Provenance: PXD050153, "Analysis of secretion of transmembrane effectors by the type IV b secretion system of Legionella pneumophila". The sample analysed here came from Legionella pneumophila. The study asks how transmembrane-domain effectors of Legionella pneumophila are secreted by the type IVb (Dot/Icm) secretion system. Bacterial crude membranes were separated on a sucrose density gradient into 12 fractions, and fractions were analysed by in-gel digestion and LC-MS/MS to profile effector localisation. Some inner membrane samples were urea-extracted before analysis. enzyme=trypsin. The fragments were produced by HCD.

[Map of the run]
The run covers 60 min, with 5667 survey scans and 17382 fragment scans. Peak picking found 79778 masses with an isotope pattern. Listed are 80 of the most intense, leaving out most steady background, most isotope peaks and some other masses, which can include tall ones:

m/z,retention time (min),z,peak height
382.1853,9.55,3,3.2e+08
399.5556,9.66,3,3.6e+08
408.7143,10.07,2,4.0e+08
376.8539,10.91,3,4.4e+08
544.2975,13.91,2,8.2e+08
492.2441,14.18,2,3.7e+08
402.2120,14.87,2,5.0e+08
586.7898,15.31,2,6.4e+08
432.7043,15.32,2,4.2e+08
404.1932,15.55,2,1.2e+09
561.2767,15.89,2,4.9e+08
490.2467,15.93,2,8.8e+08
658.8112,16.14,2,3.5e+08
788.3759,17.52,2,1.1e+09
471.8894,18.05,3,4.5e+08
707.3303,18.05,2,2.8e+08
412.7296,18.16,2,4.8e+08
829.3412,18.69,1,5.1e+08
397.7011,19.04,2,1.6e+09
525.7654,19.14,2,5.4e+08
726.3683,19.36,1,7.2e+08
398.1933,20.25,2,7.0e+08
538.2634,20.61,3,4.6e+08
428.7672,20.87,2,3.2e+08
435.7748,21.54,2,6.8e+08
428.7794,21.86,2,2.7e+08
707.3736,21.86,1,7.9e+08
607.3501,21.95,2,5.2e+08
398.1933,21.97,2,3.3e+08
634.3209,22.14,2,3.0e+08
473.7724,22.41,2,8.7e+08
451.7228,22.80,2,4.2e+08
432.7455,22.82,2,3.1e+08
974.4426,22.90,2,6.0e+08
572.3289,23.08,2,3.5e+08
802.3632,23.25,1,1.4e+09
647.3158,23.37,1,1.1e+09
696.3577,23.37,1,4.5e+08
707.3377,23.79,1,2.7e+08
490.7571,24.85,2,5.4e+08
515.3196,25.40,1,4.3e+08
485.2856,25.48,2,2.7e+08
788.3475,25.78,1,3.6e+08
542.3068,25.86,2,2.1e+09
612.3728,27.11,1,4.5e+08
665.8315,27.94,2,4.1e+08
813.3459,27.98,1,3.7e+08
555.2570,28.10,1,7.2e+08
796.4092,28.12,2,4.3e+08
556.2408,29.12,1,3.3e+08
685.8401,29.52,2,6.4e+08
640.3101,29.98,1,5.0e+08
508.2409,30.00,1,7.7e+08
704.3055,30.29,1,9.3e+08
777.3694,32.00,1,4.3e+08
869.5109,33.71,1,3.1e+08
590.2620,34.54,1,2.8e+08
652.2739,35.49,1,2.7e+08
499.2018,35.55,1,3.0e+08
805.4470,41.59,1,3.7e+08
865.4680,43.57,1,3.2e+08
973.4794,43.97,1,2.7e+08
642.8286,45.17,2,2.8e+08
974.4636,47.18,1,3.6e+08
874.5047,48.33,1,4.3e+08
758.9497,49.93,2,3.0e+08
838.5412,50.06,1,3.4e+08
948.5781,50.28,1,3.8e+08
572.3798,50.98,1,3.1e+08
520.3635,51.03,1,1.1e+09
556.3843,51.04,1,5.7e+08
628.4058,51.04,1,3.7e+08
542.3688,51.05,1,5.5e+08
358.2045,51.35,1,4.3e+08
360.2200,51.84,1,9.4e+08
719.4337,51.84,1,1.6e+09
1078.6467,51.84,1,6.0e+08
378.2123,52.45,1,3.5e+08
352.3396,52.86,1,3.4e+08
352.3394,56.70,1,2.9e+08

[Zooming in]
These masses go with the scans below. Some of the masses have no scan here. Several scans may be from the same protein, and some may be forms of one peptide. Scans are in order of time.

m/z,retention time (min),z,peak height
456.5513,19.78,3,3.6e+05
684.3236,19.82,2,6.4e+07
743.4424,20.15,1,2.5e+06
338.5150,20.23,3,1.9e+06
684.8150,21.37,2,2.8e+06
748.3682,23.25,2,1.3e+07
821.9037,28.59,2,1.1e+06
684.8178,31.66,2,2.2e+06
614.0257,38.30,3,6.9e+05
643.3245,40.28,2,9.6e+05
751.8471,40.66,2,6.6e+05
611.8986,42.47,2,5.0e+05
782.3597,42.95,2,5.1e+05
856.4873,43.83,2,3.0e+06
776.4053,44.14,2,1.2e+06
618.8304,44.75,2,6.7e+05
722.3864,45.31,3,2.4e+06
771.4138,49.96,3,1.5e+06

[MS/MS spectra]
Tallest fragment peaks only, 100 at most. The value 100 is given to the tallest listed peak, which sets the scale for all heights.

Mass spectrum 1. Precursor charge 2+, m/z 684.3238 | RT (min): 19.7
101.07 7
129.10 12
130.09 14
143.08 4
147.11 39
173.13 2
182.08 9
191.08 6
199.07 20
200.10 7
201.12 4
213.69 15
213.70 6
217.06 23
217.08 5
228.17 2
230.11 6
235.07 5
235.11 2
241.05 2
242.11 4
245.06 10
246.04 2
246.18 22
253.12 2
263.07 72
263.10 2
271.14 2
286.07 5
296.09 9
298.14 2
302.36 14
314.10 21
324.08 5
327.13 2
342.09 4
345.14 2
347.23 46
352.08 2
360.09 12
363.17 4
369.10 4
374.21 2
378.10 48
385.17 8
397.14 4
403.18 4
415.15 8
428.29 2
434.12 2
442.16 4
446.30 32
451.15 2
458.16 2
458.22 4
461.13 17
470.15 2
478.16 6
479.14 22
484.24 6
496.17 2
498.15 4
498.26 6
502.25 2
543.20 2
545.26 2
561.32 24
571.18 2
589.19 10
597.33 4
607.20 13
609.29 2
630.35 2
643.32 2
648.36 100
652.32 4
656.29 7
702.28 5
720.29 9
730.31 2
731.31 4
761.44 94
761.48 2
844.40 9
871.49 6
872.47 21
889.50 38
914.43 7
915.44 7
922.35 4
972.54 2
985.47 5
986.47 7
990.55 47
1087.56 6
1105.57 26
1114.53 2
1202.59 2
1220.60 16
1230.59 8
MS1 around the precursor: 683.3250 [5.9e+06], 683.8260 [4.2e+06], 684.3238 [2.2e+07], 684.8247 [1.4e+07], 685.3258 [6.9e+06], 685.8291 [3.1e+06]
Peptide call: M[Oxidation]DDTQLSDVTVK [99%]
From: Cytochrome c oxidase subunit 2 (lpg2897, Q5ZRI4)
Labelled peaks:
147.11: y1
246.18: y2
347.23: y3
446.30: y4
561.32: y5
648.36: y6
761.44: y7
889.50: y8
990.55: y9
1105.57: y10
1220.60: y11
263.07: b2
378.10: b3
479.14: b4
607.20: b5
720.29: b6
922.35: b8
129.10: y1-H2O
130.09: y1-NH3
228.17: y2-H2O
428.29: y4-H2O
630.35: y6-H2O
871.49: y8-H2O
872.47: y8-NH3
972.54: y9-H2O
1087.56: y10-H2O
1202.59: y11-H2O
199.07: b2-CH4SO
245.06: b2-H2O
314.10: b3-CH4SO
360.09: b3-H2O
415.15: b4-CH4SO
461.13: b4-H2O
543.20: b5-CH4SO
589.19: b5-H2O
656.29: b6-CH4SO
702.28: b6-H2O
235.07: a2
451.15: a4
652.32: precursor-CH4SO++
173.13: internal-LS-CO
201.12: internal-LS
217.08: internal-DT
230.11: internal-TQ
327.13: internal-DTQ-H2O
345.14: internal-DTQ
403.18: internal-SDVT
458.22: internal-DTQL
101.07: immonium Q

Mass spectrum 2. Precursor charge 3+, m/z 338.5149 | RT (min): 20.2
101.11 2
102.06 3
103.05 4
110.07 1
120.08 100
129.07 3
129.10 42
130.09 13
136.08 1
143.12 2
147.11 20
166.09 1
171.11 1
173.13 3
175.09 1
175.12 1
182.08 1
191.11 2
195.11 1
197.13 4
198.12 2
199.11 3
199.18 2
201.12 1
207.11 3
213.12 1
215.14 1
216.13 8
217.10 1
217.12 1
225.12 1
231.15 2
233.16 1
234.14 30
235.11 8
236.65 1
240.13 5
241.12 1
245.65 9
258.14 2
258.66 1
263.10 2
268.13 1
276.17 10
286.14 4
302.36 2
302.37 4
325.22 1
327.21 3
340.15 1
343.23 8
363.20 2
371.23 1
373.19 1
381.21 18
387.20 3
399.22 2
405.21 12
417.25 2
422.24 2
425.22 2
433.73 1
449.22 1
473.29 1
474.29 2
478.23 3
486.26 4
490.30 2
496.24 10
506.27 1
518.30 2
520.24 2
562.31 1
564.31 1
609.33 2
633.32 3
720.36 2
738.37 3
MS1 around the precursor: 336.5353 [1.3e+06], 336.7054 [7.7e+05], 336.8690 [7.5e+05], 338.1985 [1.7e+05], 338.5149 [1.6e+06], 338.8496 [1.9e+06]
Peptide call: FKEIDFSK [99%]
From: Long-chain-fatty-acid--CoA ligase (JBK99_01930, A0AAN5Q1R4)
Labelled peaks:
147.11: y1
234.14: y2
381.21: y3
191.11: y3++
496.24: y4
609.33: y5
738.37: y6
433.73: y7++
276.17: b2
405.21: b3
518.30: b4
633.32: b5
129.10: y1-H2O
130.09: y1-NH3
216.13: y2-H2O
217.12: y2-NH3
363.20: y3-H2O
478.23: y4-H2O
720.36: y6-H2O
425.22: y7-NH3++
387.20: b3-H2O
490.30: a4
207.11: internal-FS-CO
217.10: internal-FS-H2O
235.11: internal-FS
240.13: internal-KE-H2O
258.14: internal-KE
263.10: internal-DF
371.23: internal-KEI
486.26: internal-KEID
101.11: immonium K
102.06: immonium E
120.08: immonium F

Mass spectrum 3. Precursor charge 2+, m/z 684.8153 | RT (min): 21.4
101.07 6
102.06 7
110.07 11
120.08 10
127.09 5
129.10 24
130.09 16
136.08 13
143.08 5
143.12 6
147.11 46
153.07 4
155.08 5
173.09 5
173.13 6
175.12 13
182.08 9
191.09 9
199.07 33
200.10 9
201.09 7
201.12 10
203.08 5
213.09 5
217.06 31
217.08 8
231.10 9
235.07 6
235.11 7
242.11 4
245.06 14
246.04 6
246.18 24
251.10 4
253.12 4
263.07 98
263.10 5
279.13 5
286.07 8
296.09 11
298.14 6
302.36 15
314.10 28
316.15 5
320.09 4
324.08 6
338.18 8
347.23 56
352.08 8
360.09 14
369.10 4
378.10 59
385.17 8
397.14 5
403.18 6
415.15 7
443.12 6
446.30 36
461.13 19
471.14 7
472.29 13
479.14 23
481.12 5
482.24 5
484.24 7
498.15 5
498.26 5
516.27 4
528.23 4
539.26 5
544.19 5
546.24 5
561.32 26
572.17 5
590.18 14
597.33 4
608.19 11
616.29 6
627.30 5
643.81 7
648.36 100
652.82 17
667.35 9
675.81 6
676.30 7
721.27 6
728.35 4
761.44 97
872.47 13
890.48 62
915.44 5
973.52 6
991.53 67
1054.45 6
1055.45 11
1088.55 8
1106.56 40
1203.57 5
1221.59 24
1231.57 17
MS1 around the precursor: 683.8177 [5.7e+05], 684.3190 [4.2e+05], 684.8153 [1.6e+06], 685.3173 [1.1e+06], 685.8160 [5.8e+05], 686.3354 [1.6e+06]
Against scan 1, this peptide measures about 0.98 Da heavier. Recurring here: scan 1's b4, y1, y2, y3, y4, y5, y6 and y7. Shifted by that mass: that scan's b5 to 608.19, b6 to 721.27, y8 to 890.48, y9 to 991.53, y10 to 1106.56.
Peptide call: M[Oxidation]DDTQ[Deamidated]LSDVTVK [99%]
From: Cytochrome c oxidase subunit 2 (lpg2897, Q5ZRI4)
Labelled peaks:
147.11: y1
246.18: y2
347.23: y3
446.30: y4
561.32: y5
648.36: y6
761.44: y7
890.48: y8
991.53: y9
1106.56: y10
1221.59: y11
263.07: b2
378.10: b3
479.14: b4
608.19: b5
721.27: b6
129.10: y1-H2O
130.09: y1-NH3
872.47: y8-H2O
973.52: y9-H2O
1088.55: y10-H2O
1203.57: y11-H2O
199.07: b2-CH4SO
245.06: b2-H2O
314.10: b3-CH4SO
360.09: b3-H2O
415.15: b4-CH4SO
461.13: b4-H2O
544.19: b5-CH4SO
590.18: b5-H2O
235.07: a2
652.82: precursor-CH4SO++
675.81: precursor-H2O++
676.30: precursor-NH3++
173.13: internal-LS-CO
201.12: internal-LS
213.09: internal-TQ[Deamidated]-H2O
217.08: internal-DT
231.10: internal-TQ[Deamidated]
298.14: internal-LSD-H2O
316.15: internal-LSD
403.18: internal-SDVT

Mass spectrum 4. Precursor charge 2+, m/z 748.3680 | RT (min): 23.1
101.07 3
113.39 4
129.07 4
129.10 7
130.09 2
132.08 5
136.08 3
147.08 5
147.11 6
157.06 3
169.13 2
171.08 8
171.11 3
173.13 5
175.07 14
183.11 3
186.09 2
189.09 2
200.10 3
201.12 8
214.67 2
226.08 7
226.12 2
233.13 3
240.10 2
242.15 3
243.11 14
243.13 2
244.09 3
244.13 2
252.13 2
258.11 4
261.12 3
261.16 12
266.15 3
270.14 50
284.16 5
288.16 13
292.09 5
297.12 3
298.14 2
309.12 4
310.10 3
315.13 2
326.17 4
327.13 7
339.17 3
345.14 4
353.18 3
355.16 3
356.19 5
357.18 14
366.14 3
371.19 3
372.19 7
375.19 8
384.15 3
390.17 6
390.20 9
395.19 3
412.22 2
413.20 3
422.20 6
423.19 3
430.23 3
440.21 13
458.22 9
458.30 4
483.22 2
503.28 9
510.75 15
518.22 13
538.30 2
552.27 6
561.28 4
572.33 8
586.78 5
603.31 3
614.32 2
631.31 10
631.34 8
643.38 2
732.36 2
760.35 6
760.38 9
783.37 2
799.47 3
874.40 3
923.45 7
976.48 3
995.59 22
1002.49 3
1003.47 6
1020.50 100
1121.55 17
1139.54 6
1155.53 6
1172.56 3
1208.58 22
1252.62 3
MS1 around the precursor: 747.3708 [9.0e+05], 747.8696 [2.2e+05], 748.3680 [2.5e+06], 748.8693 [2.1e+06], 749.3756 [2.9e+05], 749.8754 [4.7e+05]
Peptide call: SSLSTPYEQIENK [99%]
From: Cytochrome c oxidase subunit 2 (lpg2897, Q5ZRI4)
Labelled peaks:
147.11: y1
261.16: y2
390.20: y3
503.28: y4
631.34: y5
760.38: y6
923.45: y7
1020.50: y8
510.75: y8++
1121.55: y9
561.28: y9++
1208.58: y10
175.07: b2
288.16: b3
375.19: b4
129.10: y1-H2O
130.09: y1-NH3
244.13: y2-NH3
372.19: y3-H2O
614.32: y5-NH3
1002.49: y8-H2O
1003.47: y8-NH3
552.27: y9-H2O++
157.06: b2-H2O
270.14: b3-H2O
357.18: b4-H2O
458.22: b5-H2O
147.08: a2
171.08: internal-ST-H2O
173.13: internal-SL-CO
183.11: internal-SL-H2O
189.09: internal-ST
201.12: internal-SL
226.08: internal-EN-H2O
233.13: internal-PY-CO
240.10: internal-EQ-H2O
242.15: internal-QI
243.13: internal-IE
244.09: internal-EN
258.11: internal-EQ
261.12: internal-PY
353.18: internal-EQI-H2O
371.19: internal-EQI
390.17: internal-PYE
518.22: internal-PYEQ
631.31: internal-PYEQI
760.35: internal-PYEQIE
101.07: immonium Q
136.08: immonium Y

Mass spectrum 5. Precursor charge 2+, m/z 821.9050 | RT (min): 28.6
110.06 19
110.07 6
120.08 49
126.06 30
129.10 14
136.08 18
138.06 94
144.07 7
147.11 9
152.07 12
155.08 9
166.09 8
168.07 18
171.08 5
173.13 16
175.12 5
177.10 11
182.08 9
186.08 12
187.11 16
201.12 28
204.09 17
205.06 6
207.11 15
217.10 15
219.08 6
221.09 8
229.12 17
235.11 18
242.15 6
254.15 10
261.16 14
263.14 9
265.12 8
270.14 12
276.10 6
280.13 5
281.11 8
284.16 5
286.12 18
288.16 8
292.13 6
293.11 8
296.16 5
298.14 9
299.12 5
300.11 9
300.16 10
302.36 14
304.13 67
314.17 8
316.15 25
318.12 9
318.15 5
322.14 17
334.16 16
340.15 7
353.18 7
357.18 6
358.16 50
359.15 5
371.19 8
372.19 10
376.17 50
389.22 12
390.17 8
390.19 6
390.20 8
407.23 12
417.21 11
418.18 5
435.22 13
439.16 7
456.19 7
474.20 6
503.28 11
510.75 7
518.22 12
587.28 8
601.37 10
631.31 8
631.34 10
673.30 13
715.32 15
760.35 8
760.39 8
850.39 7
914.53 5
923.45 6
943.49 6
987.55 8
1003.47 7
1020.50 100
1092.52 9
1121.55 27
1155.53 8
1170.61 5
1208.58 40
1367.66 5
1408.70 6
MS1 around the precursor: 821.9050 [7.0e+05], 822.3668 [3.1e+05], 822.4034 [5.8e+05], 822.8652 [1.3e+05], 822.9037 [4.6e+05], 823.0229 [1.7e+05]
Compared with scan 4, the neutral mass is about 147.07 Da heavier. Shared peaks include scan 4's y4, y5, y6, y7, y8, y8++, y9 and y10. Moved by the same mass: that scan's b2 to 322.14 (b3 here), b3 to 435.22 (b4 here).
Peptide call: FSSLSTPYEQIENK [99%]
From: Cytochrome c oxidase subunit 2 (lpg2897, Q5ZRI4)
Labelled peaks:
147.11: y1
261.16: y2
390.20: y3
503.28: y4
631.34: y5
760.39: y6
923.45: y7
1020.50: y8
510.75: y8++
1121.55: y9
1208.58: y10
1408.70: y12
235.11: b2
322.14: b3
435.22: b4
129.10: y1-H2O
372.19: y3-H2O
1003.47: y8-NH3
217.10: b2-H2O
304.13: b3-H2O
417.21: b4-H2O
207.11: a2
407.23: a4
270.14: internal-SSL-H2O
288.16: internal-SSL
353.18: internal-EQI-H2O
357.18: internal-IEN
371.19: internal-EQI
390.17: internal-PYE
518.22: internal-PYEQ
631.31: internal-PYEQI
760.35: internal-PYEQIE
120.08: immonium F
136.08: immonium Y

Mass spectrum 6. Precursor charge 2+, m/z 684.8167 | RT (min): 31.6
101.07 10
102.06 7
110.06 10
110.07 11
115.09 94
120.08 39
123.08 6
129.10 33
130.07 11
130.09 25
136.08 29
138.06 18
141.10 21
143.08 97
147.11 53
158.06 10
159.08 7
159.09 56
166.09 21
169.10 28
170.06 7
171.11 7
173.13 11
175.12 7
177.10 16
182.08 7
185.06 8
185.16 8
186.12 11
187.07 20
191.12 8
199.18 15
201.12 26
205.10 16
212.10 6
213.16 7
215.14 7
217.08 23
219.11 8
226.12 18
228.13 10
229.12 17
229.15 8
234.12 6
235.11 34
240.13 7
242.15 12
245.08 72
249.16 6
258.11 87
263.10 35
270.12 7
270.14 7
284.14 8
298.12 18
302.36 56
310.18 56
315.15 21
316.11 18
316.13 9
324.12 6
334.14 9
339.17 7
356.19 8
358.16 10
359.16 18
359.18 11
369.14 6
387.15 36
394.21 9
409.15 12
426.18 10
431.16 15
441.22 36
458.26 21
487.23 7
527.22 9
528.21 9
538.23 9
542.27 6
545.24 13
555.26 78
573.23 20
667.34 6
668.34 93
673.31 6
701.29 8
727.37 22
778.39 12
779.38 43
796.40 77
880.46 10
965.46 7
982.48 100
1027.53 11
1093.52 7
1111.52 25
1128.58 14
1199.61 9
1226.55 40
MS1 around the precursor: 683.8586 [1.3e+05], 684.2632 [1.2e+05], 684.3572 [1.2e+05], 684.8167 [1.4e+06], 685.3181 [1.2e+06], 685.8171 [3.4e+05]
Peptide call: AADEWQLNMYK [99%]
From: Cytochrome c oxidase subunit 2 (lpg2897, Q5ZRI4)
Labelled peaks:
147.11: y1
310.18: y2
441.22: y3
555.26: y4
668.34: y5
796.40: y6
982.48: y7
1111.52: y8
1226.55: y9
143.08: b2
258.11: b3
387.15: b4
573.23: b5
701.29: b6
129.10: y1-H2O
130.09: y1-NH3
538.23: y4-NH3
779.38: y6-NH3
965.46: y7-NH3
1093.52: y8-H2O
369.14: b4-H2O
115.09: a2
359.16: a4
545.24: a5
159.08: internal-AD-CO
187.07: internal-AD
217.08: internal-DE-CO
228.13: internal-LN
242.15: internal-QL
245.08: internal-DE
298.12: internal-EW-H2O
315.15: internal-WQ
316.11: internal-ADE
316.13: internal-EW
356.19: internal-QLN
359.18: internal-LNM
409.15: internal-NMY
431.16: internal-DEW
487.23: internal-QLNM
542.27: internal-WQLN
101.07: immonium Q
102.06: immonium E
136.08: immonium Y
159.09: immonium W

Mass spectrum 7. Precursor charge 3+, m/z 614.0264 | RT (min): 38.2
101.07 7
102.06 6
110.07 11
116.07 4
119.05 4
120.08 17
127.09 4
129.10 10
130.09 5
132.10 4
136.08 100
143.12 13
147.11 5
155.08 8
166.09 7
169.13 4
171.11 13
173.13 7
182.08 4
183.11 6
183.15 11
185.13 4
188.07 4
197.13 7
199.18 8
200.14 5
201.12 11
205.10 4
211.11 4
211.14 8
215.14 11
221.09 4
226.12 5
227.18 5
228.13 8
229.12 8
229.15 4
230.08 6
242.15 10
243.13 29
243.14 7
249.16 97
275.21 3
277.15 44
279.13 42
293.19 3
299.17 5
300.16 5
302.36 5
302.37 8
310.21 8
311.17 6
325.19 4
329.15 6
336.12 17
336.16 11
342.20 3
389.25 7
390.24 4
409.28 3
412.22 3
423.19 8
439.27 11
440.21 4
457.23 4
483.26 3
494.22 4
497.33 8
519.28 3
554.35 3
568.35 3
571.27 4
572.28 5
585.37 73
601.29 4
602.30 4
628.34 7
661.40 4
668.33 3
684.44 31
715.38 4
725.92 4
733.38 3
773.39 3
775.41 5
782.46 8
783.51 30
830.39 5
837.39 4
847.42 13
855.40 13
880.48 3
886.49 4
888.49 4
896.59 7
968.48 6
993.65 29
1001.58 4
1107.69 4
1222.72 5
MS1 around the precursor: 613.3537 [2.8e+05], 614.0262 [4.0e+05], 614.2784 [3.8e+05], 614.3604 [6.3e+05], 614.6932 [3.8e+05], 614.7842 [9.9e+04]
Peptide call: YLLEVDNPLVVPVNKK [99%]
From: Cytochrome c oxidase subunit 2 (lpg2897, Q5ZRI4)
Labelled peaks:
147.11: y1
275.21: y2
389.25: y3
585.37: y5
293.19: y5++
684.44: y6
783.51: y7
896.59: y8
993.65: y9
497.33: y9++
1107.69: y10
554.35: y10++
1222.72: y11
661.40: y12++
725.92: y13++
782.46: y14++
277.15: b2
390.24: b3
519.28: b4
733.38: b6
847.42: b7
129.10: y1-H2O
130.09: y1-NH3
568.35: y5-NH3
830.39: b7-NH3
249.16: a2
169.13: internal-VP-CO
183.15: internal-PL-CO
197.13: internal-VP
199.18: internal-LL-CO
201.12: internal-EV-CO
211.11: internal-EV-H2O
211.14: internal-PL
215.14: internal-LE-CO
227.18: internal-LL
229.12: internal-EV
230.08: internal-DN
243.13: internal-LE
243.14: internal-NK
310.21: internal-PLV
311.17: internal-PVN
325.19: internal-NPL
329.15: internal-VDN
342.20: internal-LEV
409.28: internal-PLVV
439.27: internal-PVNK
440.21: internal-DNPL
457.23: internal-LEVD
102.06: immonium E
136.08: immonium Y

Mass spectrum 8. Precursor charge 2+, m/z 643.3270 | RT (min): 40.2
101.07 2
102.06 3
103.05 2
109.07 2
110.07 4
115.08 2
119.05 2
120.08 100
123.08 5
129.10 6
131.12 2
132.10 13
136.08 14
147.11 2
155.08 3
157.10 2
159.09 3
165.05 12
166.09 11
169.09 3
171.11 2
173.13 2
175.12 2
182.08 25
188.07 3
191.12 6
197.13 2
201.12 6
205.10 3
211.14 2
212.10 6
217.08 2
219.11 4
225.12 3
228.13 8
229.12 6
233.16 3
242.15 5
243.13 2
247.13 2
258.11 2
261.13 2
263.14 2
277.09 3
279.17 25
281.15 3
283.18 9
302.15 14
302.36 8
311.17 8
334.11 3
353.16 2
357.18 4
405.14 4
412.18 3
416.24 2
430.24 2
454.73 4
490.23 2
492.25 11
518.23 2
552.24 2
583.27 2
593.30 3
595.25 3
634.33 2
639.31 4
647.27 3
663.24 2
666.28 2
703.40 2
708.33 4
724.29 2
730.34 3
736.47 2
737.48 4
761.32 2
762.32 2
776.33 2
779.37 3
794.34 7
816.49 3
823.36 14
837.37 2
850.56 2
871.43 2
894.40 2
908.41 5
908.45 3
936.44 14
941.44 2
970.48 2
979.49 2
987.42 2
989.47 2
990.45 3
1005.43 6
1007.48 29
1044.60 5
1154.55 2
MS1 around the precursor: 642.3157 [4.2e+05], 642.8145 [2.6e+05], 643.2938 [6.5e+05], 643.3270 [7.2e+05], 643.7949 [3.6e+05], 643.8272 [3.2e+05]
Peptide call: VELNHDDIAFL [99%]
From: Long-chain-fatty-acid--CoA ligase (JBK99_01930, A0AAN5Q1R4)
Labelled peaks:
132.10: y1
279.17: y2
229.12: b2
593.30: b5
708.33: b6
823.36: b7
412.18: b7++
936.44: b8
1007.48: b9
1154.55: b10
989.47: b9-H2O
990.45: b9-NH3
201.12: a2
908.45: a8
979.49: a9
191.12: internal-AF-CO
219.11: internal-AF
225.12: internal-EL-H2O
228.13: internal-LN
243.13: internal-EL
357.18: internal-ELN
102.06: immonium E
110.07: immonium H
120.08: immonium F

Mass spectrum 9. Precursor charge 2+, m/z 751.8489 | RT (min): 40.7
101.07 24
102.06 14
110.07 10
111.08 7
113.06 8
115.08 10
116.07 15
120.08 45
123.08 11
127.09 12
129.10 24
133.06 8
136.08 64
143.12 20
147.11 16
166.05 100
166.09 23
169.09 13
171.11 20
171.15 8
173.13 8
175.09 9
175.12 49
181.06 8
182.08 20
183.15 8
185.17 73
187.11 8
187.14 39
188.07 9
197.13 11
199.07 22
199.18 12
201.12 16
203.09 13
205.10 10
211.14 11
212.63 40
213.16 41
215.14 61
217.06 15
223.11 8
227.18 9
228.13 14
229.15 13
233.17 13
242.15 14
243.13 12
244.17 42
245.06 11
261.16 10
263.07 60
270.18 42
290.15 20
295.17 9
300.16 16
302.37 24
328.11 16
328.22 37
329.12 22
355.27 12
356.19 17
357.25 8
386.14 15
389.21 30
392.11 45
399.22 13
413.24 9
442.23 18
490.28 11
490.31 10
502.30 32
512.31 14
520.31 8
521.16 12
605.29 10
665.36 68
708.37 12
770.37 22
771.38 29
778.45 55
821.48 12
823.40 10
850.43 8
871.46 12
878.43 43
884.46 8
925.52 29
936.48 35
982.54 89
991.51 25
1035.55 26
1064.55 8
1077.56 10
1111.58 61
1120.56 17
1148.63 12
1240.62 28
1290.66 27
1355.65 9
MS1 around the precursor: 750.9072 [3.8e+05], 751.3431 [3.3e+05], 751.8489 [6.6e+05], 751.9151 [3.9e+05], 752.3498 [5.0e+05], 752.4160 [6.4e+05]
Peptide call: M[Oxidation]DEEGFIYLVDR [99%]
From: Long-chain-fatty-acid--CoA ligase (JBK99_01930, A0AAN5Q1R4)
Labelled peaks:
175.12: y1
290.15: y2
389.21: y3
502.30: y4
665.36: y5
778.45: y6
925.52: y7
982.54: y8
1111.58: y9
1240.62: y10
1355.65: y11
263.07: b2
392.11: b3
521.16: b4
199.07: b2-CH4SO
245.06: b2-H2O
328.11: b3-CH4SO
102.06: immonium E
120.08: immonium F
136.08: immonium Y

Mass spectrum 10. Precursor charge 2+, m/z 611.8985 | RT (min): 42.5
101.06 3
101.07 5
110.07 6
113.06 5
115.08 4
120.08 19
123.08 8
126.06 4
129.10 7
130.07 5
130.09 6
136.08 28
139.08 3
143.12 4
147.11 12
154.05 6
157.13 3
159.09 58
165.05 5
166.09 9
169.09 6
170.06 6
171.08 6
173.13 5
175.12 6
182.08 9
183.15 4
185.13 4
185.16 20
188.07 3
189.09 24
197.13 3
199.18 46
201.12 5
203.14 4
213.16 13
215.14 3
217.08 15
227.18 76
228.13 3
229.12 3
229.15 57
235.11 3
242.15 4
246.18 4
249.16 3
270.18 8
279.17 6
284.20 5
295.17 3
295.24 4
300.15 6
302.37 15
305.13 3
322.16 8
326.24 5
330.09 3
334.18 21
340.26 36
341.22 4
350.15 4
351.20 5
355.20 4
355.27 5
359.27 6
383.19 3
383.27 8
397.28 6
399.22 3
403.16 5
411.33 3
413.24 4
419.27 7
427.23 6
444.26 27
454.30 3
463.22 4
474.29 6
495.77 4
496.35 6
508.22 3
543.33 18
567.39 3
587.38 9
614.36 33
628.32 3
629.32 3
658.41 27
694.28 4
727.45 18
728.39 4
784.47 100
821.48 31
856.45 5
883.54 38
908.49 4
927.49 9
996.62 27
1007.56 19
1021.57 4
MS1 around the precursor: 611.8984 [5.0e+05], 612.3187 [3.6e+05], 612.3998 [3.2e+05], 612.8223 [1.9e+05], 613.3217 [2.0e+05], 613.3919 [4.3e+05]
Peptide call: LILVGLAVPATR [99%]
From: Cytochrome c oxidase subunit 2 (lpg2897, Q5ZRI4)
Labelled peaks:
175.12: y1
444.26: y4
543.33: y5
614.36: y6
727.45: y7
784.47: y8
883.54: y9
996.62: y10
227.18: b2
340.26: b3
496.35: b5
427.23: y4-NH3
199.18: a2
242.15: internal-GLA
270.18: internal-LVG
284.20: internal-LAV
326.24: internal-ILV
341.22: internal-VGLA
383.27: internal-ILVG

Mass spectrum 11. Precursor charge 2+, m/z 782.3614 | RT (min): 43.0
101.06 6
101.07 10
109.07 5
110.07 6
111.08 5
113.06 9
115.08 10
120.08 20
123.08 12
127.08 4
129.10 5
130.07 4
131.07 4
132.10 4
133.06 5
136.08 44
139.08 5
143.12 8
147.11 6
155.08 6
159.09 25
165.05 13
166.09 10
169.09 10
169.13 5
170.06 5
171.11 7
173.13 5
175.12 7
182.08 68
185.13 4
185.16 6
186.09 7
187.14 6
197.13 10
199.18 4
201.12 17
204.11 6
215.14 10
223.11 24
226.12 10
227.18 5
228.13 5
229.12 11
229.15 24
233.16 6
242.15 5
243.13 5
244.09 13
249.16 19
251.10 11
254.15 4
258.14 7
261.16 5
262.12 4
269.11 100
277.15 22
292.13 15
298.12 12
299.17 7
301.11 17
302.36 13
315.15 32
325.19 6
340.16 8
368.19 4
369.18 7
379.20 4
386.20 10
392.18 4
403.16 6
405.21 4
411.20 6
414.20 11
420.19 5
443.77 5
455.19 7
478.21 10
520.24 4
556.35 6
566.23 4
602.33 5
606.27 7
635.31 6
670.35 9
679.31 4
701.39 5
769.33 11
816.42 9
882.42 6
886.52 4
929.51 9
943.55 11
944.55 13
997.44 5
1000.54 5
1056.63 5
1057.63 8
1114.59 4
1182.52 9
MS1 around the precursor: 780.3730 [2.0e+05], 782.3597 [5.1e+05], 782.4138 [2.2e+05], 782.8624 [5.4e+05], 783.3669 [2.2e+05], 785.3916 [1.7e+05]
Peptide call: WQYQYLDQGISY [99%]
From: Cytochrome c oxidase subunit 2 (lpg2897, Q5ZRI4)
Labelled peaks:
182.08: y1
269.11: y2
315.15: b2
478.21: b3
606.27: b4
769.33: b5
882.42: b6
997.44: b7
1182.52: b9
251.10: y2-H2O
298.12: b2-NH3
258.14: internal-GIS
299.17: internal-QGI
301.11: internal-DQG
386.20: internal-QGIS
392.18: internal-YLD
405.21: internal-QYL
414.20: internal-LDQG
420.19: internal-QYQ
455.19: internal-YQY
520.24: internal-QYLD
101.07: immonium Q
136.08: immonium Y
159.09: immonium W

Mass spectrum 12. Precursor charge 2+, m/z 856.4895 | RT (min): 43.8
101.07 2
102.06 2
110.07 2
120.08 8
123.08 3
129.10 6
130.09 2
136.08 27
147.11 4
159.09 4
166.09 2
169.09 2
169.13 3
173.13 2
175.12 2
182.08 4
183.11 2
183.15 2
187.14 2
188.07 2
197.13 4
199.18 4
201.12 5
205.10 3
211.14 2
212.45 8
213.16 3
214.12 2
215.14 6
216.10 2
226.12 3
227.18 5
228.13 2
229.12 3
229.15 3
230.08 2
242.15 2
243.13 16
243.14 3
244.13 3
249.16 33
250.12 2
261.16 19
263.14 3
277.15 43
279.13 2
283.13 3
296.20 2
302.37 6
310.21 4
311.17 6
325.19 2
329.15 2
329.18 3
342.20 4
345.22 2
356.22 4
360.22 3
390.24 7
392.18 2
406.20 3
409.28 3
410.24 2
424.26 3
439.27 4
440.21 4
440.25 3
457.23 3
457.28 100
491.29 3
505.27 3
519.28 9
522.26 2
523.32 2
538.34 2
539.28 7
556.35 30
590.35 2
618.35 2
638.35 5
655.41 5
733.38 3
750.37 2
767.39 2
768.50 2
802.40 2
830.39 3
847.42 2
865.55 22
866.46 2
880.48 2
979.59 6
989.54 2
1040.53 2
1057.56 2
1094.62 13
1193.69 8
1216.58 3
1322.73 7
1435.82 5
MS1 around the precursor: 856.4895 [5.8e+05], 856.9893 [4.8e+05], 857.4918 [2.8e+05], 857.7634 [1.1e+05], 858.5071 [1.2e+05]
Against scan 7, this peptide measures about 128.09 Da lighter. The peaks in common include scan 7's b2, b3, b4, b6, b7 and y1. Shifted by that mass: that scan's y3 to 261.16 (y2 here), y5 to 457.28 (y4 here), y6 to 556.35 (y5 here), y7 to 655.41 (y6 here), y8 to 768.50 (y7 here).
Peptide call: YLLEVDNPLVVPVNK [99%]
From: Cytochrome c oxidase subunit 2 (lpg2897, Q5ZRI4)
Labelled peaks:
147.11: y1
261.16: y2
360.22: y3
457.28: y4
556.35: y5
655.41: y6
768.50: y7
865.55: y8
979.59: y9
1094.62: y10
1193.69: y11
1322.73: y12
1435.82: y13
277.15: b2
390.24: b3
519.28: b4
618.35: b5
733.38: b6
847.42: b7
1057.56: b9
129.10: y1-H2O
130.09: y1-NH3
243.14: y2-H2O
244.13: y2-NH3
439.27: y4-H2O
440.25: y4-NH3
830.39: b7-NH3
1040.53: b9-NH3
249.16: a2
491.29: a4
590.35: a5
169.13: internal-VP-CO
183.15: internal-PL-CO
197.13: internal-VP
199.18: internal-LL-CO
201.12: internal-EV-CO
211.14: internal-PL
213.16: internal-LV
214.12: internal-VN
215.14: internal-LE-CO
227.18: internal-LL
229.12: internal-EV
230.08: internal-DN
243.13: internal-LE
296.20: internal-VVP
310.21: internal-PLV
311.17: internal-PVN
325.19: internal-NPL
329.15: internal-VDN
342.20: internal-LEV
356.22: internal-LLE
409.28: internal-PLVV
410.24: internal-VPVN
424.26: internal-NPLV
440.21: internal-DNPL
457.23: internal-LEVD
102.06: immonium E
136.08: immonium Y

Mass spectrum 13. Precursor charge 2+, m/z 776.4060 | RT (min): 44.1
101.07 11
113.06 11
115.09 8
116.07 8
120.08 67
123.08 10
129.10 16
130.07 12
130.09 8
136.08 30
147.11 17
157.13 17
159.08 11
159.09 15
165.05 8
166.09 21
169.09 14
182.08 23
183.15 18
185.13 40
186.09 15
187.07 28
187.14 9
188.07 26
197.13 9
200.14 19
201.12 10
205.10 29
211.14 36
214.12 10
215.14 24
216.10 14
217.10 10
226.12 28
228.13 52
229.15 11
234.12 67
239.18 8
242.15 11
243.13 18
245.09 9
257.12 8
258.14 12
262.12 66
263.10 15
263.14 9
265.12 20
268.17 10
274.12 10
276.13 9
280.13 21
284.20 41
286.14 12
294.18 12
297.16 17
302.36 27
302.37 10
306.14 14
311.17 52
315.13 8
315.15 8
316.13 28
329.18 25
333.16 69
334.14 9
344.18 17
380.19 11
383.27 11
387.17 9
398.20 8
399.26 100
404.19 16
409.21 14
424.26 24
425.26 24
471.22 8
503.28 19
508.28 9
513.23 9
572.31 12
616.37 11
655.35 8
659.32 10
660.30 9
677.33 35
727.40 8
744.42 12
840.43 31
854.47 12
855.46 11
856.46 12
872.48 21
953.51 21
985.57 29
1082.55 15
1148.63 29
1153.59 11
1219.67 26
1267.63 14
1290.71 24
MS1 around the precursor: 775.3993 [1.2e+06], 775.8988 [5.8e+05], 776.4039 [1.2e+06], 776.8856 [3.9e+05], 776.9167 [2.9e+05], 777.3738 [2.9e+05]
Peptide call: NFAAYLQQLNLEK [90%]
From: Long-chain-fatty-acid--CoA ligase (JBK99_01930, A0AAN5Q1R4)
Labelled peaks:
147.11: y1
503.28: y4
616.37: y5
744.42: y6
872.48: y7
985.57: y8
1148.63: y9
1219.67: y10
1290.71: y11
262.12: b2
333.16: b3
404.19: b4
129.10: y1-H2O
130.09: y1-NH3
258.14: y2-H2O
727.40: y6-NH3
854.47: y7-H2O
855.46: y7-NH3
245.09: b2-NH3
315.15: b3-H2O
316.13: b3-NH3
387.17: b4-NH3
234.12: a2
306.14: internal-AAY
101.07: immonium Q
120.08: immonium F
136.08: immonium Y
856.46: y7-NH3 13C

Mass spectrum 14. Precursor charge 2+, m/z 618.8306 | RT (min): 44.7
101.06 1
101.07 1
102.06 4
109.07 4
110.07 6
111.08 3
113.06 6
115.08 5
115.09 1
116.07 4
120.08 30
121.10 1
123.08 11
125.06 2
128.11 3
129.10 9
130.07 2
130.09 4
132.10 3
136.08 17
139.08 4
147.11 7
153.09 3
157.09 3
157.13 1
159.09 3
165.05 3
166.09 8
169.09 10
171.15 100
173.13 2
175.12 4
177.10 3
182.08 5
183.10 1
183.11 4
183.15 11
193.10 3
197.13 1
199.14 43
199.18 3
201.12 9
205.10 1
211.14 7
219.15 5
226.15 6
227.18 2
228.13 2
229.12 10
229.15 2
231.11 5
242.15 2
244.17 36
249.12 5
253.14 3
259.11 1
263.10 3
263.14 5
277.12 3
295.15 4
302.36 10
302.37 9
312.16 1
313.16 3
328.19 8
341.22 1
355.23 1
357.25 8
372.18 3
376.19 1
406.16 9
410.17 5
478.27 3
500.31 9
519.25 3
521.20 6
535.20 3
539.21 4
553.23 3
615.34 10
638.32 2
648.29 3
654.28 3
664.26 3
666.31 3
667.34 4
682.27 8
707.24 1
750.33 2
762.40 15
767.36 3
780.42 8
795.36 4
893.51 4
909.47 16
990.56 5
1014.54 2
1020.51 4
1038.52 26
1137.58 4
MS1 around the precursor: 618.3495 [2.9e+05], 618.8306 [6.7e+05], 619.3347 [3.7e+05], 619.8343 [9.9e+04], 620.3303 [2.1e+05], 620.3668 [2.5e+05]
Peptide call: VVEFFDE[Methyl]LPK [90%]
From: Long-chain-fatty-acid--CoA ligase (JBK99_01930, A0AAN5Q1R4)
Labelled peaks:
147.11: y1
244.17: y2
357.25: y3
500.31: y4
615.34: y5
762.40: y6
909.47: y7
1038.52: y8
1137.58: y9
199.14: b2
328.19: b3
129.10: y1-H2O
130.09: y1-NH3
226.15: y2-H2O
1020.51: y8-H2O
171.15: a2
183.15: internal-LP-CO
201.12: internal-VE-CO
211.14: internal-LP
229.12: internal-VE
249.12: internal-EF-CO
259.11: internal-EF-H2O
263.10: internal-FD
277.12: internal-EF
372.18: internal-DE[Methyl]L
376.19: internal-VEF
406.16: internal-FDE[Methyl]
410.17: internal-FFD
519.25: internal-FDE[Methyl]L
539.21: internal-EFFD
553.23: internal-FFDE[Methyl]
102.06: immonium E
120.08: immonium F

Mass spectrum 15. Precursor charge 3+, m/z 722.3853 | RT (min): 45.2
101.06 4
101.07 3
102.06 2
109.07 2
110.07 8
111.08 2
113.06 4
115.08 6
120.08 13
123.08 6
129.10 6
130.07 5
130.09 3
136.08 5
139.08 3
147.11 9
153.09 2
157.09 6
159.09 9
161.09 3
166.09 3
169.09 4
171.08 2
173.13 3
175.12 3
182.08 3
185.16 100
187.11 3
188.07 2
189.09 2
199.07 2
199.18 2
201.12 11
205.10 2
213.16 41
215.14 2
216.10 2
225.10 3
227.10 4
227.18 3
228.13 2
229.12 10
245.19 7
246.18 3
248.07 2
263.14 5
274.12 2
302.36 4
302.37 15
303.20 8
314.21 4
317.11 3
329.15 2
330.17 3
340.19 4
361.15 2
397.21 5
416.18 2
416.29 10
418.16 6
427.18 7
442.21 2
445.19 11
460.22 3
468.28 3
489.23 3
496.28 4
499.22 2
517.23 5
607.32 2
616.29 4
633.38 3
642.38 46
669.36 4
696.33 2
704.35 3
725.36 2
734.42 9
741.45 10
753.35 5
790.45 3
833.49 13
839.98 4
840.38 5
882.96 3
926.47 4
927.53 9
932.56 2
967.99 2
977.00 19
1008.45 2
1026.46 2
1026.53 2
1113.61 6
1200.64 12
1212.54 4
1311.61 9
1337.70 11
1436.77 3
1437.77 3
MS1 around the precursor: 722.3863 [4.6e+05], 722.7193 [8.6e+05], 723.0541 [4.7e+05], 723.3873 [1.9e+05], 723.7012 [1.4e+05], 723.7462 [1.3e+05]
Peptide call: LVTSNDVVHSWWVPELGVK [99%]
From: Cytochrome c oxidase subunit 2 (lpg2897, Q5ZRI4)
Labelled peaks:
147.11: y1
246.18: y2
303.20: y3
416.29: y4
642.38: y6
741.45: y7
927.53: y8
1113.61: y9
1200.64: y10
1337.70: y11
669.36: y11++
1436.77: y12
882.96: y15++
926.47: y16++
977.00: y17++
1026.53: y18++
213.16: b2
314.21: b3
129.10: y1-H2O
130.09: y1-NH3
967.99: y17-H2O++
185.16: a2
161.09: internal-TS-CO
171.08: internal-TS-H2O
173.13: internal-VT-CO
189.09: internal-TS
201.12: internal-VT
225.10: internal-HS
227.10: internal-PE
274.12: internal-SW
317.11: internal-SND
329.15: internal-NDV
340.19: internal-PEL
397.21: internal-PELG
416.18: internal-SNDV
418.16: internal-TSND
496.28: internal-PELGV
102.06: immonium E
110.07: immonium H
159.09: immonium W
1437.77: y12 13C

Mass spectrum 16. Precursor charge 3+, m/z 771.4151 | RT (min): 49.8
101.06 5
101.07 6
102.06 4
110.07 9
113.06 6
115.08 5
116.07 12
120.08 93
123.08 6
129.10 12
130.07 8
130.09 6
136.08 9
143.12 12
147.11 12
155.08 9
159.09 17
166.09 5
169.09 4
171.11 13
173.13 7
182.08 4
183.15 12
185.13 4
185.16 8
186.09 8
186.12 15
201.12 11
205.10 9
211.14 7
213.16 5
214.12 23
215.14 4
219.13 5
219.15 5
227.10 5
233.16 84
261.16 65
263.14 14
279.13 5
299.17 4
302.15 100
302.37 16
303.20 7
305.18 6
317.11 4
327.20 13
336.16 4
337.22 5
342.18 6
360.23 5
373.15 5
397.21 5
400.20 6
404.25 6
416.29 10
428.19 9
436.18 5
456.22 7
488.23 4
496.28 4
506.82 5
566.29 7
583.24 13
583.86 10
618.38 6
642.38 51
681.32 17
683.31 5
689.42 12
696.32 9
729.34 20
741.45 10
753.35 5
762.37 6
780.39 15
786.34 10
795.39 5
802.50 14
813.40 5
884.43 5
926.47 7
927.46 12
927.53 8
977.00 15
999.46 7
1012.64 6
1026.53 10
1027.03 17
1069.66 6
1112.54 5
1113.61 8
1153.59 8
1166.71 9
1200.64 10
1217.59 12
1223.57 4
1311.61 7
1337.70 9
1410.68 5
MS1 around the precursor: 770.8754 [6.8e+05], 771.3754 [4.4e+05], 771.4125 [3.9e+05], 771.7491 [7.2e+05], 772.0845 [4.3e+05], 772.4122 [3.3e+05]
Against scan 15, the neutral mass is about 147.09 Da heavier. The peaks in common include scan 15's y7, y8, y9, y10, y11, y16++, y17++ and y18++.
Peptide call: FLVTSNDVVHSWWVPELGVK [90%]
From: Cytochrome c oxidase subunit 2 (lpg2897, Q5ZRI4)
Labelled peaks:
147.11: y1
303.20: y3
416.29: y4
642.38: y6
741.45: y7
927.53: y8
1113.61: y9
1200.64: y10
1337.70: y11
926.47: y16++
977.00: y17++
1026.53: y18++
261.16: b2
360.23: b3
129.10: y1-H2O
130.09: y1-NH3
233.16: a2
317.11: internal-SND
397.21: internal-PELG
496.28: internal-PELGV
102.06: immonium E
110.07: immonium H
120.08: immonium F
159.09: immonium W
1027.03: y18++ 13C

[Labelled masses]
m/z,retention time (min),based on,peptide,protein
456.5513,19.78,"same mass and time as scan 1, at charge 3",M[Oxidation]DDTQLSDVTVK,Cytochrome c oxidase subunit 2 (Q5ZRI4)
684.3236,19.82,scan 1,M[Oxidation]DDTQLSDVTVK,Cytochrome c oxidase subunit 2 (Q5ZRI4)
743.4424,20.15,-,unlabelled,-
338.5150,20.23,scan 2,FKEIDFSK,Long-chain-fatty-acid--CoA ligase (A0AAN5Q1R4)
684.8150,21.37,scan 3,M[Oxidation]DDTQ[Deamidated]LSDVTVK,Cytochrome c oxidase subunit 2 (Q5ZRI4)
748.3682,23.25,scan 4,SSLSTPYEQIENK,Cytochrome c oxidase subunit 2 (Q5ZRI4)
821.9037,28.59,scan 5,FSSLSTPYEQIENK,Cytochrome c oxidase subunit 2 (Q5ZRI4)
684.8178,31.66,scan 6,AADEWQLNMYK,Cytochrome c oxidase subunit 2 (Q5ZRI4)
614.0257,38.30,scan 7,YLLEVDNPLVVPVNKK,Cytochrome c oxidase subunit 2 (Q5ZRI4)
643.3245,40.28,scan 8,VELNHDDIAFL,Long-chain-fatty-acid--CoA ligase (A0AAN5Q1R4)
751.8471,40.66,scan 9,M[Oxidation]DEEGFIYLVDR,Long-chain-fatty-acid--CoA ligase (A0AAN5Q1R4)
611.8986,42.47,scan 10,LILVGLAVPATR,Cytochrome c oxidase subunit 2 (Q5ZRI4)
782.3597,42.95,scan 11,WQYQYLDQGISY,Cytochrome c oxidase subunit 2 (Q5ZRI4)
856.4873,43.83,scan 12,YLLEVDNPLVVPVNK,Cytochrome c oxidase subunit 2 (Q5ZRI4)
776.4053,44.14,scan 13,NFAAYLQQLNLEK,Long-chain-fatty-acid--CoA ligase (A0AAN5Q1R4)
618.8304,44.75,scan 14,VVEFFDE[Methyl]LPK,Long-chain-fatty-acid--CoA ligase (A0AAN5Q1R4)
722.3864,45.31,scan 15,LVTSNDVVHSWWVPELGVK,Cytochrome c oxidase subunit 2 (Q5ZRI4)
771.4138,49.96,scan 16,FLVTSNDVVHSWWVPELGVK,Cytochrome c oxidase subunit 2 (Q5ZRI4)

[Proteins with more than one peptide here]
- Scans 1, 3, 4, 5, 6, 7, 10, 11, 12, 15 and 16: 10 peptides of Cytochrome c oxidase subunit 2 (lpg2897, Q5ZRI4). These scans cover residues 26-36, 101-112, 117-128, 136-161, 168-183 and 186-205 of its 401 residues.
- Scans 2, 8, 9, 13 and 14: 5 peptides of Long-chain-fatty-acid--CoA ligase (JBK99_01930, A0AAN5Q1R4). These scans cover residues 60-72, 201-211, 319-326, 443-454 and 530-539 of its 569 residues.